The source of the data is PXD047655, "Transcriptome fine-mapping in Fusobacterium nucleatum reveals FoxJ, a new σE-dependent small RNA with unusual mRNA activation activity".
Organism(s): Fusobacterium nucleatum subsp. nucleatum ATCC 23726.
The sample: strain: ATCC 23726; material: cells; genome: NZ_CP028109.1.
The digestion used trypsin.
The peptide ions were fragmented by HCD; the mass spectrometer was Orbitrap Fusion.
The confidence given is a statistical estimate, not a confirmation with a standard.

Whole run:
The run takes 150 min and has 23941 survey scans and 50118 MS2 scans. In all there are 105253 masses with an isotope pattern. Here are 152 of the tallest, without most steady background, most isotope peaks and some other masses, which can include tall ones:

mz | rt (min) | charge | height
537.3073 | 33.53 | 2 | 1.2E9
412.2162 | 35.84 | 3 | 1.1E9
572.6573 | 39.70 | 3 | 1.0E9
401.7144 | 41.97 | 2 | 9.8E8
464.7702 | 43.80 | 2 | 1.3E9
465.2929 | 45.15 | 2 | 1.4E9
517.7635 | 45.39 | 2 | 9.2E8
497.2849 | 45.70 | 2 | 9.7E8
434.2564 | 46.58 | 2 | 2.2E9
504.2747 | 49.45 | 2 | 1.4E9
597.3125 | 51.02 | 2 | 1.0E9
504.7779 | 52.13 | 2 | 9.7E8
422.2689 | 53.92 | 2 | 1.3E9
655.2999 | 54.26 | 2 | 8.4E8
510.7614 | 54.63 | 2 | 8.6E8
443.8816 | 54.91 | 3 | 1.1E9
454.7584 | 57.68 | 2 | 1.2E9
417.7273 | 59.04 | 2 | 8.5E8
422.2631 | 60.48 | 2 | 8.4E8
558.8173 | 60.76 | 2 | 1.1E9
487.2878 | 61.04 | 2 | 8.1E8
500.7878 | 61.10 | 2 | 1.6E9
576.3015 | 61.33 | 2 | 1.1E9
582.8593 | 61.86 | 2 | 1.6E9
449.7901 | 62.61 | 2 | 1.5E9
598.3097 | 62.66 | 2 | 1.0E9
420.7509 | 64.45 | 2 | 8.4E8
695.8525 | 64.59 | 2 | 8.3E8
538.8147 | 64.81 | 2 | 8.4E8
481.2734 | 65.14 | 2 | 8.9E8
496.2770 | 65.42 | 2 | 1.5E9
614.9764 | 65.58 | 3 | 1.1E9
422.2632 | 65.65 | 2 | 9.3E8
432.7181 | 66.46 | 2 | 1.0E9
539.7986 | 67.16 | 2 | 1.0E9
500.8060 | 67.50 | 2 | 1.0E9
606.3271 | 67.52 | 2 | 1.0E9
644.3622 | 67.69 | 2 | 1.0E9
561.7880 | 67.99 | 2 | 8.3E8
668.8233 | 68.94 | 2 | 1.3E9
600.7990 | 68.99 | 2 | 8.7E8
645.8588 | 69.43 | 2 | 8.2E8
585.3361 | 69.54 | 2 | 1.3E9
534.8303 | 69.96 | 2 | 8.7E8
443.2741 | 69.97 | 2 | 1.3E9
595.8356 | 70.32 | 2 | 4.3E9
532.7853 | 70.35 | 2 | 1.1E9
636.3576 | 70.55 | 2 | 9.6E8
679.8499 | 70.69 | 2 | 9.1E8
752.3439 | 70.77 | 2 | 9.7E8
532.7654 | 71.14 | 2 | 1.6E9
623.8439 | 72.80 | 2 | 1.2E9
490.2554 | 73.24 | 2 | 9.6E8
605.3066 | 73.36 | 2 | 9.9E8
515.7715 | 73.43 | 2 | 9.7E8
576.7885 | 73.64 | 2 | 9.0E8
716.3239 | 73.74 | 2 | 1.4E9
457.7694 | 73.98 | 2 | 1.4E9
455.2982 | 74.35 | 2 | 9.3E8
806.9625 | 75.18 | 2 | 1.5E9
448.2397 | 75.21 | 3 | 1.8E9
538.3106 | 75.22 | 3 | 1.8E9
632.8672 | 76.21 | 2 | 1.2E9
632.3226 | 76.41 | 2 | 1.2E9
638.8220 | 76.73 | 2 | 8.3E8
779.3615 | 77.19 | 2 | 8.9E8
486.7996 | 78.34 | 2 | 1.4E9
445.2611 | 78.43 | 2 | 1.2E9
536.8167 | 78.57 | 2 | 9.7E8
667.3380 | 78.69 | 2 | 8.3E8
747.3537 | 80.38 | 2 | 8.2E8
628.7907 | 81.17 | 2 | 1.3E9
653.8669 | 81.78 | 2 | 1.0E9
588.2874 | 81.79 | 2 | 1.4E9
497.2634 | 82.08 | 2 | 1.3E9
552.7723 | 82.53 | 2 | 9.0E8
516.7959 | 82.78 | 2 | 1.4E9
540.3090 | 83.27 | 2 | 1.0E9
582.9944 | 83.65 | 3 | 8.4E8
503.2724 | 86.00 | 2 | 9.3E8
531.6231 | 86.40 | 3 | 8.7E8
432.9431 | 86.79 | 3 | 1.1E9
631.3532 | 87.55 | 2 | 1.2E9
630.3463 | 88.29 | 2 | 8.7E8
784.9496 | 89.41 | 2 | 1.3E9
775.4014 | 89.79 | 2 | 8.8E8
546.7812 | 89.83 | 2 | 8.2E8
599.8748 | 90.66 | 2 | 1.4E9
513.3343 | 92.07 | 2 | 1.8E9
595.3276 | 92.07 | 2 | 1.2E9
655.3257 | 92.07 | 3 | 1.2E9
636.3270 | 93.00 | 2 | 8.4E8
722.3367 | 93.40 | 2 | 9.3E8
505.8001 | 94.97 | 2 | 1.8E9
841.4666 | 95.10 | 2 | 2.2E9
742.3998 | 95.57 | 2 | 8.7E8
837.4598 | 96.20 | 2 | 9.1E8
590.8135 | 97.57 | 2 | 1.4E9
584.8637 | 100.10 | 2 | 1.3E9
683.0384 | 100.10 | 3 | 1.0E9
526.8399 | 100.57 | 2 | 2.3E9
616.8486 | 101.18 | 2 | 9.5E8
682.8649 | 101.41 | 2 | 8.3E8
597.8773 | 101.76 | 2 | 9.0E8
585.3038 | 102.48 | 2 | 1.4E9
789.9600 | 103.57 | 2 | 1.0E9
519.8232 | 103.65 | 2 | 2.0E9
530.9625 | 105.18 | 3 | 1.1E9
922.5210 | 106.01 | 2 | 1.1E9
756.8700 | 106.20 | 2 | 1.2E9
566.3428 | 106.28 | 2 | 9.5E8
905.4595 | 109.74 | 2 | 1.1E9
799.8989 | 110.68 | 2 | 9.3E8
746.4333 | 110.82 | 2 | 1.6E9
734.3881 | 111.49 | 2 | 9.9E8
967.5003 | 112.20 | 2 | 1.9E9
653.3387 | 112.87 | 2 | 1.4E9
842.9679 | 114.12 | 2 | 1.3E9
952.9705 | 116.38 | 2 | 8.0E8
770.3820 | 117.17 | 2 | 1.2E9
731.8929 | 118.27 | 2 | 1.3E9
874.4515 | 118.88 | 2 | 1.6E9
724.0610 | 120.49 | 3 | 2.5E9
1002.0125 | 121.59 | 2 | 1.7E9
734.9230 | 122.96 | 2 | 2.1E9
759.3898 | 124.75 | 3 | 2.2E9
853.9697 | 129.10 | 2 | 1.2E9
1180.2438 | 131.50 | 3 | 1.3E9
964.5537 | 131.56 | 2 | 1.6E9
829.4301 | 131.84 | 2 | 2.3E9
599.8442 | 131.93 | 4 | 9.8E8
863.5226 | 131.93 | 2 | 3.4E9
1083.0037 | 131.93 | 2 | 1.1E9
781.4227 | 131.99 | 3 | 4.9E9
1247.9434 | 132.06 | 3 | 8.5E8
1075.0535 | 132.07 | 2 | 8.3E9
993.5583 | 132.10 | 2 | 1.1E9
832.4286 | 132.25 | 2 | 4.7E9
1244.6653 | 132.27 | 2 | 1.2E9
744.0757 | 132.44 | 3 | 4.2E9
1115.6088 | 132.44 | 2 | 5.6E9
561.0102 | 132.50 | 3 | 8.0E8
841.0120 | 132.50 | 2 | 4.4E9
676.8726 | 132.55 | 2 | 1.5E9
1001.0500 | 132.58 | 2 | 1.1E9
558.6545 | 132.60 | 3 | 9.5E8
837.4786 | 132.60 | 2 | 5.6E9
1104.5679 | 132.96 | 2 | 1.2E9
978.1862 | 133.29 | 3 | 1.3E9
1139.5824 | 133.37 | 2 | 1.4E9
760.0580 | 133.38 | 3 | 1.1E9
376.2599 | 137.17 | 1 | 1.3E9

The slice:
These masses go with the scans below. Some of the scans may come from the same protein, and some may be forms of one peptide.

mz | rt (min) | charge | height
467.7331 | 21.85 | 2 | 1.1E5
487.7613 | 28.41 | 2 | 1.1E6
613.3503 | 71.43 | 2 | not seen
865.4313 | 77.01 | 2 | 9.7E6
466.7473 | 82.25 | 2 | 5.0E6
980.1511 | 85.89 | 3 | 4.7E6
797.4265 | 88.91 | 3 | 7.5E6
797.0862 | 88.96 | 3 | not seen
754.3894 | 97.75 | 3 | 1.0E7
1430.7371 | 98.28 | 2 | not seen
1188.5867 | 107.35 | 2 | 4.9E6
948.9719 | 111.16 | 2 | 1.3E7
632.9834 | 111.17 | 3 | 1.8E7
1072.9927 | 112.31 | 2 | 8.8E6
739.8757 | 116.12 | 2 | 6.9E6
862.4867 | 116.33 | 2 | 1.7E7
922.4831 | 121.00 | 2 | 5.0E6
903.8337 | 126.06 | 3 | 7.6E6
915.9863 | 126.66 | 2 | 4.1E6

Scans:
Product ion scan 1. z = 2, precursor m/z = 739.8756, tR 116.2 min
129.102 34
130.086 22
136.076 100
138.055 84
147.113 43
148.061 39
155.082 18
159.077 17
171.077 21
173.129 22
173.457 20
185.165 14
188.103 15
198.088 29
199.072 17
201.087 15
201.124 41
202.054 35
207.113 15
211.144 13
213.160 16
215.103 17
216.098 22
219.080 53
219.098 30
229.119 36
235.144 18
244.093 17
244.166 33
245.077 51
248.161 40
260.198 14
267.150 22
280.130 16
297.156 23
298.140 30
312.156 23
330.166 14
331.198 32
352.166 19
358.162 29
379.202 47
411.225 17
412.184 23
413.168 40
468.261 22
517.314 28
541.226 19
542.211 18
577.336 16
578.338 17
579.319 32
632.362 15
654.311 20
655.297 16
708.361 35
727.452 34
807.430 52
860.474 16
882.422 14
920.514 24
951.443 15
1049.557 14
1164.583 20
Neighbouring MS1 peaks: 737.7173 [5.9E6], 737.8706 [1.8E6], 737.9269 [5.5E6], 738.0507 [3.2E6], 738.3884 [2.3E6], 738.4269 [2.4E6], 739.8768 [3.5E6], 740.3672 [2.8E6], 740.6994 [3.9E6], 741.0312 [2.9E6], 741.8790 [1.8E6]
Possible sequences:
1. QSVDEIVESIMTK - 99%
Source protein: UvrABC system protein A (uvrA, D5RCJ7)
Peak annotations: 129.102 = y1-H2O; 130.086 = y1-NH3; 147.113 = y1; 188.103 = a2; 198.088 = b2-H2O; 199.072 = b2-NH3; 216.098 = b2; 248.161 = y2; 297.156 = b3-H2O; 298.140 = b3-NH3; 312.156 = int. ESI-H2O; 330.166 = int. ESI; 358.162 = int. DEI; 379.202 = y3; 412.184 = b4-H2O; 413.168 = b4-NH3; 541.226 = b5-H2O; 542.211 = b5-NH3; 579.319 = y5; 654.311 = b6-H2O; 655.297 = b6-NH3; 708.361 = y6; 807.430 = y7; 882.422 = b8-H2O; 920.514 = y8; 1049.557 = y9; 1164.583 = y10

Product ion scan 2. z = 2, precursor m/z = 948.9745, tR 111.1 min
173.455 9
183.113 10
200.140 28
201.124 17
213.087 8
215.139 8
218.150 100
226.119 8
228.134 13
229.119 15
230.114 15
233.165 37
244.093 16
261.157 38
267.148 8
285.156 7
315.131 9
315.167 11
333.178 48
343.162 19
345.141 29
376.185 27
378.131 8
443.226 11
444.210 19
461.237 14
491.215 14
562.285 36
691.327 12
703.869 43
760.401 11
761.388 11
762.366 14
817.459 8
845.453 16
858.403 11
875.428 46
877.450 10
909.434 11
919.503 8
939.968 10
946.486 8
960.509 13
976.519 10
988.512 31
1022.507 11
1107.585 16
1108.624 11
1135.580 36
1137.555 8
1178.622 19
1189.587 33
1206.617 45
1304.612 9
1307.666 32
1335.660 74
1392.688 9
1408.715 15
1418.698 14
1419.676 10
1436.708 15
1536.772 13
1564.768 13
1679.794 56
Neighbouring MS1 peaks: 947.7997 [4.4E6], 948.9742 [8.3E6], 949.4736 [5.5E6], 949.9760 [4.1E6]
Possible sequences:
1. LFDDIRDIFAETQDAK - 99%
Source protein: UvrABC system protein A (uvrA, D5RCJ7)
Peak annotations: 200.140 = y2-H2O; 201.124 = y2-NH3; 218.150 = y2; 229.119 = int. DI; 230.114 = int. TQ; 233.165 = a2; 244.093 = int. QD; 261.157 = b2; 315.131 = int. QDA; 315.167 = y3-H2O; 333.178 = y3; 345.141 = int. TQD; 376.185 = b3; 378.131 = int. FDD; 443.226 = y4-H2O; 444.210 = y4-NH3; 461.237 = y4; 491.215 = b4; 562.285 = y5; 691.327 = y6; 703.869 = y12++; 760.401 = b6; 761.388 = y13++; 762.366 = y7; 858.403 = b7-NH3; 875.428 = b7; 909.434 = y8; 939.968 = precursor-H2O++; 988.512 = b8; 1107.585 = a9; 1135.580 = b9; 1137.555 = y10; 1178.622 = a10; 1189.587 = b10-NH3; 1206.617 = b10; 1307.666 = a11; 1335.660 = b11; 1408.715 = a12; 1418.698 = b12-H2O; 1419.676 = b12-NH3; 1436.708 = b12; 1536.772 = a13; 1564.768 = b13; 1679.794 = b14

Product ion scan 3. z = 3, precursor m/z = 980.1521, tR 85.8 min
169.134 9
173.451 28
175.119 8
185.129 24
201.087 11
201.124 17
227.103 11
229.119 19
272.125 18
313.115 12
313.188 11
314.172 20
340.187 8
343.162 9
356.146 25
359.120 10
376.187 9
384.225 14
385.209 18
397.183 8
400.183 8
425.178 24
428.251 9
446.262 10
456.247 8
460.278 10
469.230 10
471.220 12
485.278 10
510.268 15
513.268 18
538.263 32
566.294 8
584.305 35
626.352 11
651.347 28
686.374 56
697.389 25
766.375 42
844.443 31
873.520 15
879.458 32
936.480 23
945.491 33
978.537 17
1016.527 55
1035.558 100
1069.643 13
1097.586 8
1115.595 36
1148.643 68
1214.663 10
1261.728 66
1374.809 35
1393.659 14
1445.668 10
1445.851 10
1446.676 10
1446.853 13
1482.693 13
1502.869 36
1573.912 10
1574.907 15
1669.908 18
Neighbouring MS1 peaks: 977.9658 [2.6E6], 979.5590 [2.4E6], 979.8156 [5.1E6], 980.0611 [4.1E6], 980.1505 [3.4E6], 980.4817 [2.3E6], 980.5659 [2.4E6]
Possible sequences:
1. TADHIIDIGVDGGEN[Deamidated]GGTVVATGTPEEIAK with an M+1 precursor - 85%
2. TADHIIDIGVDGGENGGTVVATGTPEEIAK with an M+2 precursor - 5%
Either deamidation, or the instrument picked a heavier isotope.
Source protein: UvrABC system protein A (uvrA, D5RCJ7)
Peak annotations (first sequence): 185.129 = int. IA; 201.124 = y2-NH3; 227.103 = int. PE; 229.119 = int. ID; 272.125 = int. GVD; 314.172 = int. EIA; 356.146 = int. PEE; 359.120 = int. DGGE; 385.209 = y7-H2O++; 397.183 = a4; 425.178 = b4; 460.278 = y4; 469.230 = int. PEEI; 510.268 = a5; 538.263 = b5; 651.347 = b6; 686.374 = y6; 766.375 = b7; 844.443 = y8; 879.458 = b8; 936.480 = b9; 945.491 = y9; 1016.527 = y10; 1035.558 = b10; 1097.586 = y11-H2O; 1115.595 = y11; 1214.663 = y12; 1393.659 = b14

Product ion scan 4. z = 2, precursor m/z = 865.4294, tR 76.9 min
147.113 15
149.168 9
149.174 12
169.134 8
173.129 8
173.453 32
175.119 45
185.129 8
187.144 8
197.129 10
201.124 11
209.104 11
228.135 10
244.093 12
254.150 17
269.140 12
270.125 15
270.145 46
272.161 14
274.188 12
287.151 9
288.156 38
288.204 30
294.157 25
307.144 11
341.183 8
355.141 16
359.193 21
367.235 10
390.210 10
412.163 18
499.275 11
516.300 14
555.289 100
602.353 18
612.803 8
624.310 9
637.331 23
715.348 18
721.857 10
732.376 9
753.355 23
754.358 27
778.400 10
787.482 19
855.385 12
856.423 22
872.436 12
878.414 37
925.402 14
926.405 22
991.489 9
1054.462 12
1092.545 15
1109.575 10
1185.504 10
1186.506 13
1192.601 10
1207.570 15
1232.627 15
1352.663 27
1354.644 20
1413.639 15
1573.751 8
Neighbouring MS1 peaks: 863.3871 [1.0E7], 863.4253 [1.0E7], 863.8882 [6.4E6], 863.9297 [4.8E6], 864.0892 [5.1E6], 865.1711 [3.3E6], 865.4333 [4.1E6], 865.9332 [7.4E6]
Possible sequences:
1. SSLAFDTIYSEGQRR - 99%
Source protein: UvrABC system protein A (uvrA, D5RCJ7)
Peak annotations: 173.129 = int. SL-CO; 175.119 = y1; 185.129 = int. LA; 201.124 = int. SL; 254.150 = int. SLA-H2O; 270.145 = b3-H2O; 272.161 = int. SLA; 288.156 = b3; 341.183 = b4-H2O; 359.193 = b4; 499.275 = y4-NH3; 516.300 = y4; 555.289 = y9++; 612.803 = y10++; 715.348 = y6-NH3; 721.857 = y12++; 732.376 = y6; 778.400 = y13++; 856.423 = precursor-H2O++; 878.414 = y7-NH3; 991.489 = y8-NH3; 1092.545 = y9-NH3; 1109.575 = y9; 1207.570 = y10-NH3; 1354.644 = y11-NH3

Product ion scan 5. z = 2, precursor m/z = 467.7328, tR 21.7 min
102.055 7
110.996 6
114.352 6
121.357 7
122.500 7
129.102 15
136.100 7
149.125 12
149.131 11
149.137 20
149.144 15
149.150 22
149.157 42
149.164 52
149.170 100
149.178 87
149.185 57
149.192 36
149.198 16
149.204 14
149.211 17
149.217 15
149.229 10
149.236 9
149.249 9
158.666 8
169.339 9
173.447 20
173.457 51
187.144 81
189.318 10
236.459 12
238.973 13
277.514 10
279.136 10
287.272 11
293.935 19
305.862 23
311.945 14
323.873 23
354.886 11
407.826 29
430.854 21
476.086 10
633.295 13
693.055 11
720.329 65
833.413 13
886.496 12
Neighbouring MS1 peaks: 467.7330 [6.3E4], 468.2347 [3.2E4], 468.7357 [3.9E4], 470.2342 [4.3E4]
Possible sequences:
1. TLSGGESQR - 75%
Source protein: UvrABC system protein A (uvrA, D5RCJ7), if the peptide is right
Peak annotations: 102.055 = immonium E; 187.144 = a2; 633.295 = y6; 720.329 = y7; 833.413 = y8

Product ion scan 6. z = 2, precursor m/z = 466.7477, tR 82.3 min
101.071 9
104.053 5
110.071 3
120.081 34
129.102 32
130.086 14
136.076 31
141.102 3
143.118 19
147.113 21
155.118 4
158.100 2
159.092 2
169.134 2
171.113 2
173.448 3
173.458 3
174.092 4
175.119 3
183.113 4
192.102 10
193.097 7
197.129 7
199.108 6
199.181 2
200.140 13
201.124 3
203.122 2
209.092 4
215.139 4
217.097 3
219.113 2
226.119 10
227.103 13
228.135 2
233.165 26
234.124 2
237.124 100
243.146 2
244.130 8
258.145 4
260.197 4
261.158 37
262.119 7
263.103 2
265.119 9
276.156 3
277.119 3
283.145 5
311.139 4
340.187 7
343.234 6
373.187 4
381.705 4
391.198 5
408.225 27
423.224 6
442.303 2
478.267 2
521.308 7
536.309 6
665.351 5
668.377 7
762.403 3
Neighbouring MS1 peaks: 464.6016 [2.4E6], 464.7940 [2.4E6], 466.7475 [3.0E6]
Possible sequences:
1. TYFIFNK - 99%
Source protein: MORN repeat protein (HMPREF0397_0364, D5RAX9)
Peak annotations: 120.081 = immonium F; 129.102 = y1-H2O; 130.086 = y1-NH3; 136.076 = immonium Y; 147.113 = y1; 234.124 = int. FN-CO; 237.124 = a2; 243.146 = y2-H2O; 244.130 = y2-NH3; 261.158 = y2; 262.119 = int. FN; 265.119 = b2; 283.145 = int. YF-CO; 311.139 = int. YF; 391.198 = y3-NH3; 408.225 = y3; 521.308 = y4; 668.377 = y5

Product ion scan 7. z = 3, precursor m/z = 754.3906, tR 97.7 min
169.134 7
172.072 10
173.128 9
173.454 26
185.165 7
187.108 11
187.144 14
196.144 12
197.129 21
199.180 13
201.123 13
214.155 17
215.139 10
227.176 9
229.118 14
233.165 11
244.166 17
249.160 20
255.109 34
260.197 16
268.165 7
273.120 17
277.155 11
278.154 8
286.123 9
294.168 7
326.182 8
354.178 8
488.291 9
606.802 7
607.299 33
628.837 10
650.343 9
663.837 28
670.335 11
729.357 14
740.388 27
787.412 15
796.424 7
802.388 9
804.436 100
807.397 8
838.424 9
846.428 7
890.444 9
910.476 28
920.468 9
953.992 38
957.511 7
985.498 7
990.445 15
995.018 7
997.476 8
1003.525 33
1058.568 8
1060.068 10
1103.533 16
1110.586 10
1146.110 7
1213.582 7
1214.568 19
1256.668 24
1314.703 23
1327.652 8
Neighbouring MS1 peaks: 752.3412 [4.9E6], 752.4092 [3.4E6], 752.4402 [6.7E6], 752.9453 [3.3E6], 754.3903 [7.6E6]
Possible sequences:
1. GNTVYILDEPTTGLHFQDIK - 90%
Source protein: UvrABC system protein A (uvrA, D5RCJ7)
Peak annotations: 172.072 = b2; 255.109 = b3-H2O; 260.197 = y2; 273.120 = b3; 354.178 = b4-H2O; 628.837 = y11++; 650.343 = y5; 787.412 = y6; 957.511 = y8; 995.018 = y17++; 1058.568 = y9; 1256.668 = y11

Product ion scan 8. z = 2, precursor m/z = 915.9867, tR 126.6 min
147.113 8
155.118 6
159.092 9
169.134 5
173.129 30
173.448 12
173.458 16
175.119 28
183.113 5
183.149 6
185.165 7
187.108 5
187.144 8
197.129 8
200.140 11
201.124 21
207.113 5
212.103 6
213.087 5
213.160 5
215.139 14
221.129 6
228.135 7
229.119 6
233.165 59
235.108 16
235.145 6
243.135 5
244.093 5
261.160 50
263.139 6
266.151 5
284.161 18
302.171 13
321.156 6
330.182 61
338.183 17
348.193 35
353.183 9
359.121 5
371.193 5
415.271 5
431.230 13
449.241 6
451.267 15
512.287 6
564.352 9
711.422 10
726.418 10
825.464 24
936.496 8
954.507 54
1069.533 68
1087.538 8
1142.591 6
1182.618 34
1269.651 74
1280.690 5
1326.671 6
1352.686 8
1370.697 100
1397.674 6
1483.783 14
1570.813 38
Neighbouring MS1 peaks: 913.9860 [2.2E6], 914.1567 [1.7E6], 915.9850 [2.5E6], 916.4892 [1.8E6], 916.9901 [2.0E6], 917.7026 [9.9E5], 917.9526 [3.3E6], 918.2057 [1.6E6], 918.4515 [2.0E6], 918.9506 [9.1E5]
Possible sequences:
1. IFSITSIDENFLLYR - 99%
Source protein: MORN repeat protein (HMPREF0397_0364, D5RAX9)
Peak annotations: 173.129 = int. SI-CO; 175.119 = y1; 183.113 = int. SI-H2O; 187.144 = int. IT-CO; 197.129 = int. IT-H2O; 201.124 = int. SI; 207.113 = int. FS-CO; 215.139 = int. IT; 229.119 = int. ID; 233.165 = a2; 235.108 = int. FS; 244.093 = int. EN; 261.160 = b2; 284.161 = int. SIT-H2O; 302.171 = int. SIT; 321.156 = y2-NH3; 330.182 = b3-H2O; 338.183 = y2; 348.193 = b3; 359.121 = int. DEN; 449.241 = int. FSIT; 451.267 = y3; 564.352 = y4; 711.422 = y5; 825.464 = y6; 936.496 = y7-H2O; 954.507 = y7; 1069.533 = y8; 1182.618 = y9; 1269.651 = y10; 1352.686 = y11-H2O; 1370.697 = y11; 1483.783 = y12; 1570.813 = y13

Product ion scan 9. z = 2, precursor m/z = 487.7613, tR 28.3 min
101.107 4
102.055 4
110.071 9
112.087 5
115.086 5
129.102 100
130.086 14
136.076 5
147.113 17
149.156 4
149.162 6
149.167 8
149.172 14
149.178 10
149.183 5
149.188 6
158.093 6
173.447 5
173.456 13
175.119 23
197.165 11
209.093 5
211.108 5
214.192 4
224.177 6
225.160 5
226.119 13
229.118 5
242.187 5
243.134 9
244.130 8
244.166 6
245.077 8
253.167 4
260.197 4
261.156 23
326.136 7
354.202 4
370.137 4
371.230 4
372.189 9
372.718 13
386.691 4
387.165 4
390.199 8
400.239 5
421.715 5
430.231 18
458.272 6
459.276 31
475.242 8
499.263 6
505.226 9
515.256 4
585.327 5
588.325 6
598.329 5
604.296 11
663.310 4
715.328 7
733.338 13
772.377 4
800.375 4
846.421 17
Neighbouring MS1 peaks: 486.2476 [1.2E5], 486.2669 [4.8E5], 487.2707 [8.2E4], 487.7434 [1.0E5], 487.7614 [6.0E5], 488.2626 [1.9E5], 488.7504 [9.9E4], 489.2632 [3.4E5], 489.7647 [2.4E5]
Possible sequences:
1. KLEVDENK - 99%
Source protein: UvrABC system protein A (uvrA, D5RCJ7)
Peak annotations: 101.107 = a1; 102.055 = immonium E; 129.102 = y1-H2O; 130.086 = y1-NH3; 147.113 = y1; 214.192 = a2; 224.177 = b2-H2O; 225.160 = b2-NH3; 242.187 = b2; 244.130 = y2-NH3; 261.156 = y2; 354.202 = b3-NH3; 371.230 = b3; 372.189 = y3-H2O; 390.199 = y3; 505.226 = y4; 585.327 = b5; 604.296 = y5; 715.328 = y6-H2O; 733.338 = y6; 846.421 = y7

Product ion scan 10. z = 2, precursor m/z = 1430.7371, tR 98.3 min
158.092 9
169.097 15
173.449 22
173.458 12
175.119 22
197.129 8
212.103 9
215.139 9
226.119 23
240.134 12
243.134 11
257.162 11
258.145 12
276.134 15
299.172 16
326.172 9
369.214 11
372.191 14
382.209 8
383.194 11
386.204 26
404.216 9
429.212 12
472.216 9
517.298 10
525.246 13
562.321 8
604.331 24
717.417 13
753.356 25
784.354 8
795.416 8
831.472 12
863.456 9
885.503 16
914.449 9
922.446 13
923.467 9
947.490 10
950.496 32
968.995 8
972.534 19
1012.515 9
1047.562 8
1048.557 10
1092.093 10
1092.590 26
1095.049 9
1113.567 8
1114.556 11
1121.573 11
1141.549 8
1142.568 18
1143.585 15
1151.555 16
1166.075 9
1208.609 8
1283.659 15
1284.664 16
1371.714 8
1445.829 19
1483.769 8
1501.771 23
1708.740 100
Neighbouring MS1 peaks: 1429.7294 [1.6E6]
Possible sequences:
1. QFIGQMNKPEVDSIEGLSPAISIEQK with an M+2 precursor - 85%
Source protein: UvrABC system protein A (uvrA, D5RCJ7)
Peak annotations: 257.162 = y2-H2O; 258.145 = y2-NH3; 276.134 = b2; 299.172 = int. IGQ; 326.172 = int. PEV; 369.214 = int. LSPA; 372.191 = b3-NH3; 386.204 = y3-H2O; 404.216 = y3; 429.212 = b4-NH3; 517.298 = y4; 604.331 = y5; 717.417 = y6; 885.503 = y8; 947.490 = b8; 972.534 = y9; 1283.659 = b24-H2O++

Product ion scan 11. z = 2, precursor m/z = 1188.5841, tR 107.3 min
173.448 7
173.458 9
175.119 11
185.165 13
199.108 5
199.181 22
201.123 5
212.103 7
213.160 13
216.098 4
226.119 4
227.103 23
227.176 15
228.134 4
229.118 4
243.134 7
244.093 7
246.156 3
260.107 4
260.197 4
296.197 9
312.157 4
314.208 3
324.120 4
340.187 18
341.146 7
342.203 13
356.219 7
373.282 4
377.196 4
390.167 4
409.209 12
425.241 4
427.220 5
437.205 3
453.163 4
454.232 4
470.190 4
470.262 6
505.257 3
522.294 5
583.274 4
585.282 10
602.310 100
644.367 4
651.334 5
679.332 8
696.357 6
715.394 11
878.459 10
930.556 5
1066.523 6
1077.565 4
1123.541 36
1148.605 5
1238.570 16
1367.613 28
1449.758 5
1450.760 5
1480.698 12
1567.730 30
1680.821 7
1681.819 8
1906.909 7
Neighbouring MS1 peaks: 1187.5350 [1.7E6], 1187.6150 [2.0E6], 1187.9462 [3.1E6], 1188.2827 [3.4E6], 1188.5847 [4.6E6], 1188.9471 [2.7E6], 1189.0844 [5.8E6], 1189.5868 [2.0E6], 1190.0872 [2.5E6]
Possible sequences:
1. LIENPELSIEDGGMYIPGAMAR - 99%
Source protein: UvrABC system protein A (uvrA, D5RCJ7)
Peak annotations: 175.119 = y1; 199.108 = int. PE-CO; 199.181 = a2; 201.123 = int. LS; 212.103 = int. NP; 216.098 = int. EN-CO; 226.119 = int. PGA; 227.103 = int. PE; 227.176 = b2; 243.134 = int. IE; 244.093 = int. EN; 246.156 = y2; 260.107 = int. GAM; 296.197 = int. LSI-H2O; 314.208 = int. LSI; 340.187 = int. PEL; 341.146 = int. ENP; 356.219 = b3; 377.196 = y3; 427.220 = int. PELS; 454.232 = int. IENP; 470.190 = int. ENPE; 470.262 = b4; 505.257 = y5; 585.282 = y6-NH3; 602.310 = y6; 679.332 = b6-NH3; 696.357 = b6; 715.394 = y7; 878.459 = y8; 1066.523 = y10; 1123.541 = y11; 1238.570 = y12; 1367.613 = y13; 1480.698 = y14; 1567.730 = y15; 1680.821 = y16; 1681.819 = y16 M+1; 1906.909 = y18

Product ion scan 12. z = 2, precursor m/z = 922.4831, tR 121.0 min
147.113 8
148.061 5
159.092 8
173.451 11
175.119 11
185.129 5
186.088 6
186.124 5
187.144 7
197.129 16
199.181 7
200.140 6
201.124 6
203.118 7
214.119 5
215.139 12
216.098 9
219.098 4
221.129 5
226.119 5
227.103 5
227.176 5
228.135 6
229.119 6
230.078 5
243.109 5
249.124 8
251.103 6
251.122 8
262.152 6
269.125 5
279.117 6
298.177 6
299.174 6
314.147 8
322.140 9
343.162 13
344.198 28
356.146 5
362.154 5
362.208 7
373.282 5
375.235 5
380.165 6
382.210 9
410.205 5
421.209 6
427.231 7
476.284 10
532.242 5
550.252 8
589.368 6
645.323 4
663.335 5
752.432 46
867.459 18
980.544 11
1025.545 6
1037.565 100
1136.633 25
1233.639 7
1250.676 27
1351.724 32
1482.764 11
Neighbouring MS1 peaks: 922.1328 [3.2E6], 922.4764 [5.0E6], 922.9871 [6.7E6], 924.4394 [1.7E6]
Possible sequences:
1. LTFMTNVGLDYLTLSR - 99%
Source protein: UvrABC system protein A (uvrA, D5RCJ7)
Peak annotations: 175.119 = y1; 186.124 = int. NV-CO; 187.144 = a2; 197.129 = b2-H2O; 201.124 = int. LS; 214.119 = int. NV; 215.139 = b2; 216.098 = int. TN; 221.129 = int. TF-CO; 229.119 = int. LD; 249.124 = int. TF; 251.122 = int. FM-CO; 262.152 = y2; 279.117 = int. FM; 344.198 = b3-H2O; 362.154 = int. TFM-H2O; 362.208 = b3; 375.235 = y3; 380.165 = int. TFM; 476.284 = y4; 589.368 = y5; 752.432 = y6; 867.459 = y7; 980.544 = y8; 1037.565 = y9; 1136.633 = y10; 1233.639 = y11-NH3; 1250.676 = y11; 1351.724 = y12; 1482.764 = y13

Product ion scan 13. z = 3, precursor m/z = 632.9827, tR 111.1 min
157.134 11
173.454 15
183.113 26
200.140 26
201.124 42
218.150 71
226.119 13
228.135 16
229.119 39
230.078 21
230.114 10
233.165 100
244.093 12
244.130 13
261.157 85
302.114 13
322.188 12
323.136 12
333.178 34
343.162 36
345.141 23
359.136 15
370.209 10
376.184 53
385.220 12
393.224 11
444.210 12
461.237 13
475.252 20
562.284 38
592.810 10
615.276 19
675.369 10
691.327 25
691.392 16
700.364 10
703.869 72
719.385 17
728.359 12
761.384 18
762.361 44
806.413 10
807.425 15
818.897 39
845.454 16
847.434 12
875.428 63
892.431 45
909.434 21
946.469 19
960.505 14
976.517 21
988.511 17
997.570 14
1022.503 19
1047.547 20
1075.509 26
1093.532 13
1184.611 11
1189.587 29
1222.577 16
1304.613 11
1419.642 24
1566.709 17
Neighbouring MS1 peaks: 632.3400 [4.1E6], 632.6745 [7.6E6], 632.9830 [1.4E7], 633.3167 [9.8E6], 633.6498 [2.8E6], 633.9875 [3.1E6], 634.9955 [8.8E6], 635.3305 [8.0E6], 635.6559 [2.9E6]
The same neutral mass as scan 2, at another charge and at about the same time. Shared peaks include that scan's y3, y4, y5, y6, y7, y8, y12++ and y13++.
Possible sequences:
1. LFDDIRDIFAETQDAK - 99%
Source protein: UvrABC system protein A (uvrA, D5RCJ7)
Peak annotations: 200.140 = y2-H2O; 201.124 = y2-NH3; 218.150 = y2; 230.114 = int. TQ; 233.165 = a2; 244.093 = int. QD; 261.157 = b2; 333.178 = y3; 345.141 = int. TQD; 376.184 = b3; 385.220 = int. DIR; 444.210 = y4-NH3; 461.237 = y4; 562.284 = y5; 691.327 = y6; 703.869 = y12++; 761.384 = y13++; 762.361 = y7; 818.897 = y14++; 847.434 = a7; 875.428 = b7; 892.431 = y15++; 909.434 = y8; 988.511 = b8; 1189.587 = b10-NH3
Likely co-fragmented peptide: LDNLAALHAGLMSLVDNK/3 at m/z 632.34, with 229.119 = b2; 343.162 = b3; 475.252 = y4; 675.369 = y6; 806.413 = y7; 976.517 = b10; 1047.547 = y10; 1184.611 = y11

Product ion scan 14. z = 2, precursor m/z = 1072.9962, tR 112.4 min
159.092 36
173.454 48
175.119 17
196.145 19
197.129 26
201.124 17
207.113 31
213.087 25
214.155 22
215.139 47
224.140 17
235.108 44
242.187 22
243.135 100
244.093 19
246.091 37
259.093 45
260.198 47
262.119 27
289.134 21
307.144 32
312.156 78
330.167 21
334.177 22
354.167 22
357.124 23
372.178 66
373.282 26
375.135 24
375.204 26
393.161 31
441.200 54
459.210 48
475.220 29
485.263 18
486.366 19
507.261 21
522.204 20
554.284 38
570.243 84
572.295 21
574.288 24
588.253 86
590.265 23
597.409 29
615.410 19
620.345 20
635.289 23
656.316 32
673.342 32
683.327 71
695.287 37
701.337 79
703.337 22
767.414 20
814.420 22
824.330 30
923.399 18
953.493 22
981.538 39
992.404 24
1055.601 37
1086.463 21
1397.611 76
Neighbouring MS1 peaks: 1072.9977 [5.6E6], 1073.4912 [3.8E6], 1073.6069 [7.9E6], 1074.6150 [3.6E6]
Possible sequences:
1. IEMNFLPDVYVEC[Carbamidomethyl]EVC[Carbamidomethyl]K - 90%
Source protein: UvrABC system protein A (uvrA, D5RCJ7)
Peak annotations: 215.139 = a2; 243.135 = b2; 289.134 = y2-H2O; 307.144 = y2; 635.289 = b5; 695.287 = y5; 824.330 = y6; 923.399 = y7; 1086.463 = y8; 1397.611 = y11

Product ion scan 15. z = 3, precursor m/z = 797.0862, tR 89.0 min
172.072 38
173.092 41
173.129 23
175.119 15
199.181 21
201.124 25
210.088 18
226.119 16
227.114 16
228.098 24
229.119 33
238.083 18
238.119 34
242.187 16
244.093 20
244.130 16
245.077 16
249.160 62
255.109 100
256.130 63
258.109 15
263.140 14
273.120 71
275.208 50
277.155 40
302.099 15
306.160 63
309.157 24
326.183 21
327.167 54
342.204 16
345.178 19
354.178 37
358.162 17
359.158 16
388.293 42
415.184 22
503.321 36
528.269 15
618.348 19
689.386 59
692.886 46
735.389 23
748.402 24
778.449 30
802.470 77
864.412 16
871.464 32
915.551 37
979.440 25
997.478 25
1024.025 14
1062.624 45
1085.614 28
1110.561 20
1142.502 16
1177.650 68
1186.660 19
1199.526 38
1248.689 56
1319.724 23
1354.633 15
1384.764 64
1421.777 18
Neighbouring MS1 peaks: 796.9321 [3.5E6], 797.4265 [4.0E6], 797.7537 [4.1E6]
Compared with scan 7, the neutral mass is about 128.09 Da heavier. The peaks in common include scan 7's b2 and b3. Shifted by that mass, divided by the ion's charge: that scan's y2 to 388.293 (y3 here), y8 to 1085.614 (y9 here), y9 to 1186.660 (y10 here), y11 to 1384.764 (y12 here), y11++ to 692.886 (y12++ here).
Possible sequences:
1. GNTVYILDEPTTGLHFQDIKK - 99%
Source protein: UvrABC system protein A (uvrA, D5RCJ7)
Peak annotations: 172.072 = b2; 255.109 = b3-H2O; 273.120 = b3; 275.208 = y2; 342.204 = int. ILD; 354.178 = b4-H2O; 358.162 = int. LDE; 388.293 = y3; 503.321 = y4; 692.886 = y12++; 748.402 = y13-H2O++; 778.449 = y6; 871.464 = y15++; 1085.614 = y9; 1186.660 = y10; 1384.764 = y12

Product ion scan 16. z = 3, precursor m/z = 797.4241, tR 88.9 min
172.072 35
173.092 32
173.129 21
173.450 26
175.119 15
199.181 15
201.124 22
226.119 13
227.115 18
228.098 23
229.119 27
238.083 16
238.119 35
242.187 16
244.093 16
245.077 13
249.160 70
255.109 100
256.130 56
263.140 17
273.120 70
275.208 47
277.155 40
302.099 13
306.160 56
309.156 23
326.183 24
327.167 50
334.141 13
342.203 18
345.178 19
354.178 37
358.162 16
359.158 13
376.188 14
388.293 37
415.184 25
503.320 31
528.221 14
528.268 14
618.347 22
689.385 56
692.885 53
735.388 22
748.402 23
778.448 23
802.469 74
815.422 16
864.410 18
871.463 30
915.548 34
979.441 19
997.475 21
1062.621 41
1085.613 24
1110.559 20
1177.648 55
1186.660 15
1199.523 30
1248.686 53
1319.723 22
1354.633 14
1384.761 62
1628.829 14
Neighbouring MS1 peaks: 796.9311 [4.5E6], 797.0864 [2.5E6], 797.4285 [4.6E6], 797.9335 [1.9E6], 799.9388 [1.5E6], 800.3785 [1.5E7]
Possible sequences:
1. GNTVYILDEPTTGLHFQDIKK with an M+1 precursor - 99%
Source protein: UvrABC system protein A (uvrA, D5RCJ7)
Peak annotations: 172.072 = b2; 255.109 = b3-H2O; 273.120 = b3; 275.208 = y2; 342.203 = int. ILD; 354.178 = b4-H2O; 358.162 = int. LDE; 388.293 = y3; 503.320 = y4; 528.221 = int. HFQD; 692.885 = y12++; 748.402 = y13-H2O++; 778.448 = y6; 871.463 = y15++; 1085.613 = y9; 1186.660 = y10; 1384.761 = y12; 1628.829 = y14

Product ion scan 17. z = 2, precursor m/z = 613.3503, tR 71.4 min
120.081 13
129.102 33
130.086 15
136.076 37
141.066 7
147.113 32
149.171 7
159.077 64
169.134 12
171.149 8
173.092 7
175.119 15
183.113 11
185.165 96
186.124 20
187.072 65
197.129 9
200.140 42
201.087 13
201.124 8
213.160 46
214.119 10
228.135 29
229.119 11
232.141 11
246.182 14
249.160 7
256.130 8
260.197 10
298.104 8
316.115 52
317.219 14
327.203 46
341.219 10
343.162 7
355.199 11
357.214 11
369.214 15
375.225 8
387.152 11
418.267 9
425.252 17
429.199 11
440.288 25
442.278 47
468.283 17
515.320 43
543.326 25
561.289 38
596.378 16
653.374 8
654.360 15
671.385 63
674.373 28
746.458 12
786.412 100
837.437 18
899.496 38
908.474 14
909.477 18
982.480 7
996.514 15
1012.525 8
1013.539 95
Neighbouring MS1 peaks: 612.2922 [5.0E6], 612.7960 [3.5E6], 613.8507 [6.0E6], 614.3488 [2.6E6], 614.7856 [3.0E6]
Possible sequences:
1. VINIDQTPIGR - 99%
Source protein: UvrABC system protein A (uvrA, D5RCJ7)
Peak annotations: 175.119 = y1; 185.165 = a2; 200.140 = int. IN-CO; 201.124 = int. ID-CO; 213.160 = b2; 228.135 = int. IN; 229.119 = int. ID; 232.141 = y2; 327.203 = b3; 341.219 = int. INI; 343.162 = int. NID; 369.214 = int. TPIG; 425.252 = y4-NH3; 440.288 = b4; 442.278 = y4; 543.326 = y5; 653.374 = y6-H2O; 654.360 = y6-NH3; 671.385 = y6; 786.412 = y7; 899.496 = y8; 996.514 = y9-NH3; 1013.539 = y9
Likely co-fragmented peptide: DAEAYLGEEVK/2 at m/z 612.29, with 147.113 = y1; 187.072 = b2; 246.182 = y2; 316.115 = b3; 375.225 = y3; 387.152 = b4; 561.289 = y5; 674.373 = y6; 837.437 = y7; 908.474 = y8

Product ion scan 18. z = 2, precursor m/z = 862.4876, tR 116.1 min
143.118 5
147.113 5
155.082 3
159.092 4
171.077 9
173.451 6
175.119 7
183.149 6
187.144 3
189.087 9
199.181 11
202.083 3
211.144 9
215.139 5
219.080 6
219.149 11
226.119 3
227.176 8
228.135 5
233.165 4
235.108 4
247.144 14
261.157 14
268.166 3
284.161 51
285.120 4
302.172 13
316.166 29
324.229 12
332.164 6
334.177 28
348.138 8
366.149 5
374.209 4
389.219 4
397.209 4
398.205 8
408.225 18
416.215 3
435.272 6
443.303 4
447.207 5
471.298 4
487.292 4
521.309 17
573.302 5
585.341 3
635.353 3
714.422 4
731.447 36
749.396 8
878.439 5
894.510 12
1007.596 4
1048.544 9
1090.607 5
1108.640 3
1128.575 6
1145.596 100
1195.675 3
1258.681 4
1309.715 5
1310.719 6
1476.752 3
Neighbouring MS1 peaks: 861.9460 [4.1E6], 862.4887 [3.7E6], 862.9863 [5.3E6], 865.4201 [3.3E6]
Possible sequences:
1. STLINSTLYPILFNK - 99%
Source protein: UvrABC system protein A (uvrA, D5RCJ7)
Peak annotations: 147.113 = y1; 171.077 = b2-H2O; 189.087 = b2; 261.157 = y2; 284.161 = b3-H2O; 302.172 = b3; 324.229 = int. PIL; 374.209 = int. LYP; 408.225 = y3; 416.215 = int. INST; 471.298 = int. PILF; 487.292 = int. LYPI; 521.309 = y4; 585.341 = int. PILFN; 714.422 = y6-NH3; 731.447 = y6; 894.510 = y7; 1007.596 = y8; 1108.640 = y9; 1195.675 = y10; 1309.715 = y11; 1310.719 = y11 M+1
Likely co-fragmented peptide: VFSMIPGLENAEFIR/2 at m/z 861.95, with 175.119 = y1; 247.144 = b2; 334.177 = b3; 435.272 = y3; 635.353 = y5; 749.396 = y6; 878.439 = y7; 1048.544 = y9; 1145.596 = y10; 1258.681 = y11; 1476.752 = y13

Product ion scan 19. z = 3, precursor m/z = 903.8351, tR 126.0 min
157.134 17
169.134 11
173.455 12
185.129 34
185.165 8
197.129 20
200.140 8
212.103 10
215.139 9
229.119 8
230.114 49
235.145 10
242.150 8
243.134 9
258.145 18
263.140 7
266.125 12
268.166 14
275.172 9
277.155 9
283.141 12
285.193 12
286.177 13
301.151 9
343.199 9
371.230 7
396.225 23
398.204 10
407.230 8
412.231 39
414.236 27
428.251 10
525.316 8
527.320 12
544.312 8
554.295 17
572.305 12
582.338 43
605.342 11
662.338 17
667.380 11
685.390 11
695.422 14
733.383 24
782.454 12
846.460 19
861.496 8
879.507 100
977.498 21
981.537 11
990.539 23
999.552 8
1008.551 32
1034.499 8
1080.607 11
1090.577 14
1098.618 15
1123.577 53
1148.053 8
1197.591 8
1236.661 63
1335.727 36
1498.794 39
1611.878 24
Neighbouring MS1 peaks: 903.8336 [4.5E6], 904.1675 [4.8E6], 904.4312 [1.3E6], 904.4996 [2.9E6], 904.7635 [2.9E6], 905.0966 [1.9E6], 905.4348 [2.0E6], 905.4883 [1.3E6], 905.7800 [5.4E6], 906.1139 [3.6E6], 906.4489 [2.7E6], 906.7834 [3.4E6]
Possible sequences:
1. LATQIGSGLTGVLYVLDEPSIGLHQK - 99%
Source protein: UvrABC system protein A (uvrA, D5RCJ7)
Peak annotations: 157.134 = a2; 185.129 = b2; 197.129 = int. LT-H2O; 212.103 = int. TQ-H2O; 215.139 = int. LT; 229.119 = int. LD; 230.114 = int. TQ; 235.145 = int. YV-CO; 242.150 = int. QI; 258.145 = y2-NH3; 263.140 = int. YV; 266.125 = int. HQ; 268.166 = b3-H2O; 275.172 = y2; 277.155 = int. LY; 283.141 = int. ATQ-H2O; 286.177 = b3; 301.151 = int. ATQ; 343.199 = int. TQI; 371.230 = int. LTGV; 396.225 = b4-H2O; 412.231 = y3; 414.236 = b4; 525.316 = y4; 527.320 = b5; 582.338 = y5; 605.342 = int. PSIGLH; 695.422 = y6; 782.454 = y7; 861.496 = y8-H2O; 879.507 = y8; 981.537 = b11-H2O; 990.539 = y9-H2O; 999.552 = b11; 1008.551 = y9; 1080.607 = b12-H2O; 1098.618 = b12; 1123.577 = y10; 1236.661 = y11; 1335.727 = y12; 1498.794 = y13; 1611.878 = y14

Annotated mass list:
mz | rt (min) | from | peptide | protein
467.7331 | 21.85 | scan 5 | TLSGGESQR (uncertain) | uvrA, if the peptide is right
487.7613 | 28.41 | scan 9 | KLEVDENK | uvrA
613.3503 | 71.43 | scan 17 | VINIDQTPIGR | uvrA
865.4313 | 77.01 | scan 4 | SSLAFDTIYSEGQRR | uvrA
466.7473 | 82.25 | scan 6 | TYFIFNK | MORN repeat protein (D5RAX9)
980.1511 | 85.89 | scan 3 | TADHIIDIGVDGGEN[Deamidated]GGTVVATGTPEEIAK with an M+1 precursor | uvrA
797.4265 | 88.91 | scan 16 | GNTVYILDEPTTGLHFQDIKK with an M+1 precursor | uvrA
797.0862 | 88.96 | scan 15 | GNTVYILDEPTTGLHFQDIKK | uvrA
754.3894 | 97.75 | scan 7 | GNTVYILDEPTTGLHFQDIK | uvrA
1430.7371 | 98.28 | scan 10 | QFIGQMNKPEVDSIEGLSPAISIEQK with an M+2 precursor | uvrA
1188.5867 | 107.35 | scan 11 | LIENPELSIEDGGMYIPGAMAR | uvrA
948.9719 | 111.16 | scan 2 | LFDDIRDIFAETQDAK | uvrA
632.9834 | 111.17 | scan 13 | LFDDIRDIFAETQDAK | uvrA
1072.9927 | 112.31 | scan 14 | IEMNFLPDVYVEC[Carbamidomethyl]EVC[Carbamidomethyl]K | uvrA
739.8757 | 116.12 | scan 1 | QSVDEIVESIMTK | uvrA
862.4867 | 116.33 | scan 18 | STLINSTLYPILFNK | uvrA
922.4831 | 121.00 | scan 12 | LTFMTNVGLDYLTLSR | uvrA
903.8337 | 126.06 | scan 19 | LATQIGSGLTGVLYVLDEPSIGLHQK | uvrA
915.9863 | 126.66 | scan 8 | IFSITSIDENFLLYR | MORN repeat protein (D5RAX9)

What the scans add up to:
- Scans 1, 2, 3, 4, 7, 9, 10, 11, 12, 13, 14, 15, 16, 17, 18 and 19: 14 peptides of UvrABC system protein A (uvrA, D5RCJ7). These scans cover residues 54-68, 79-104, 146-158, 303-332, 485-500, 515-540, 663-677, 700-710, 722-737, 766-782, 865-885 and 912-941 of its 960 residues. Scan 5 may belong here too.
- Scans 6 and 8: 2 peptides of MORN repeat protein (HMPREF0397_0364, D5RAX9). These scans cover residues 112-126 and 263-269 of its 504 residues.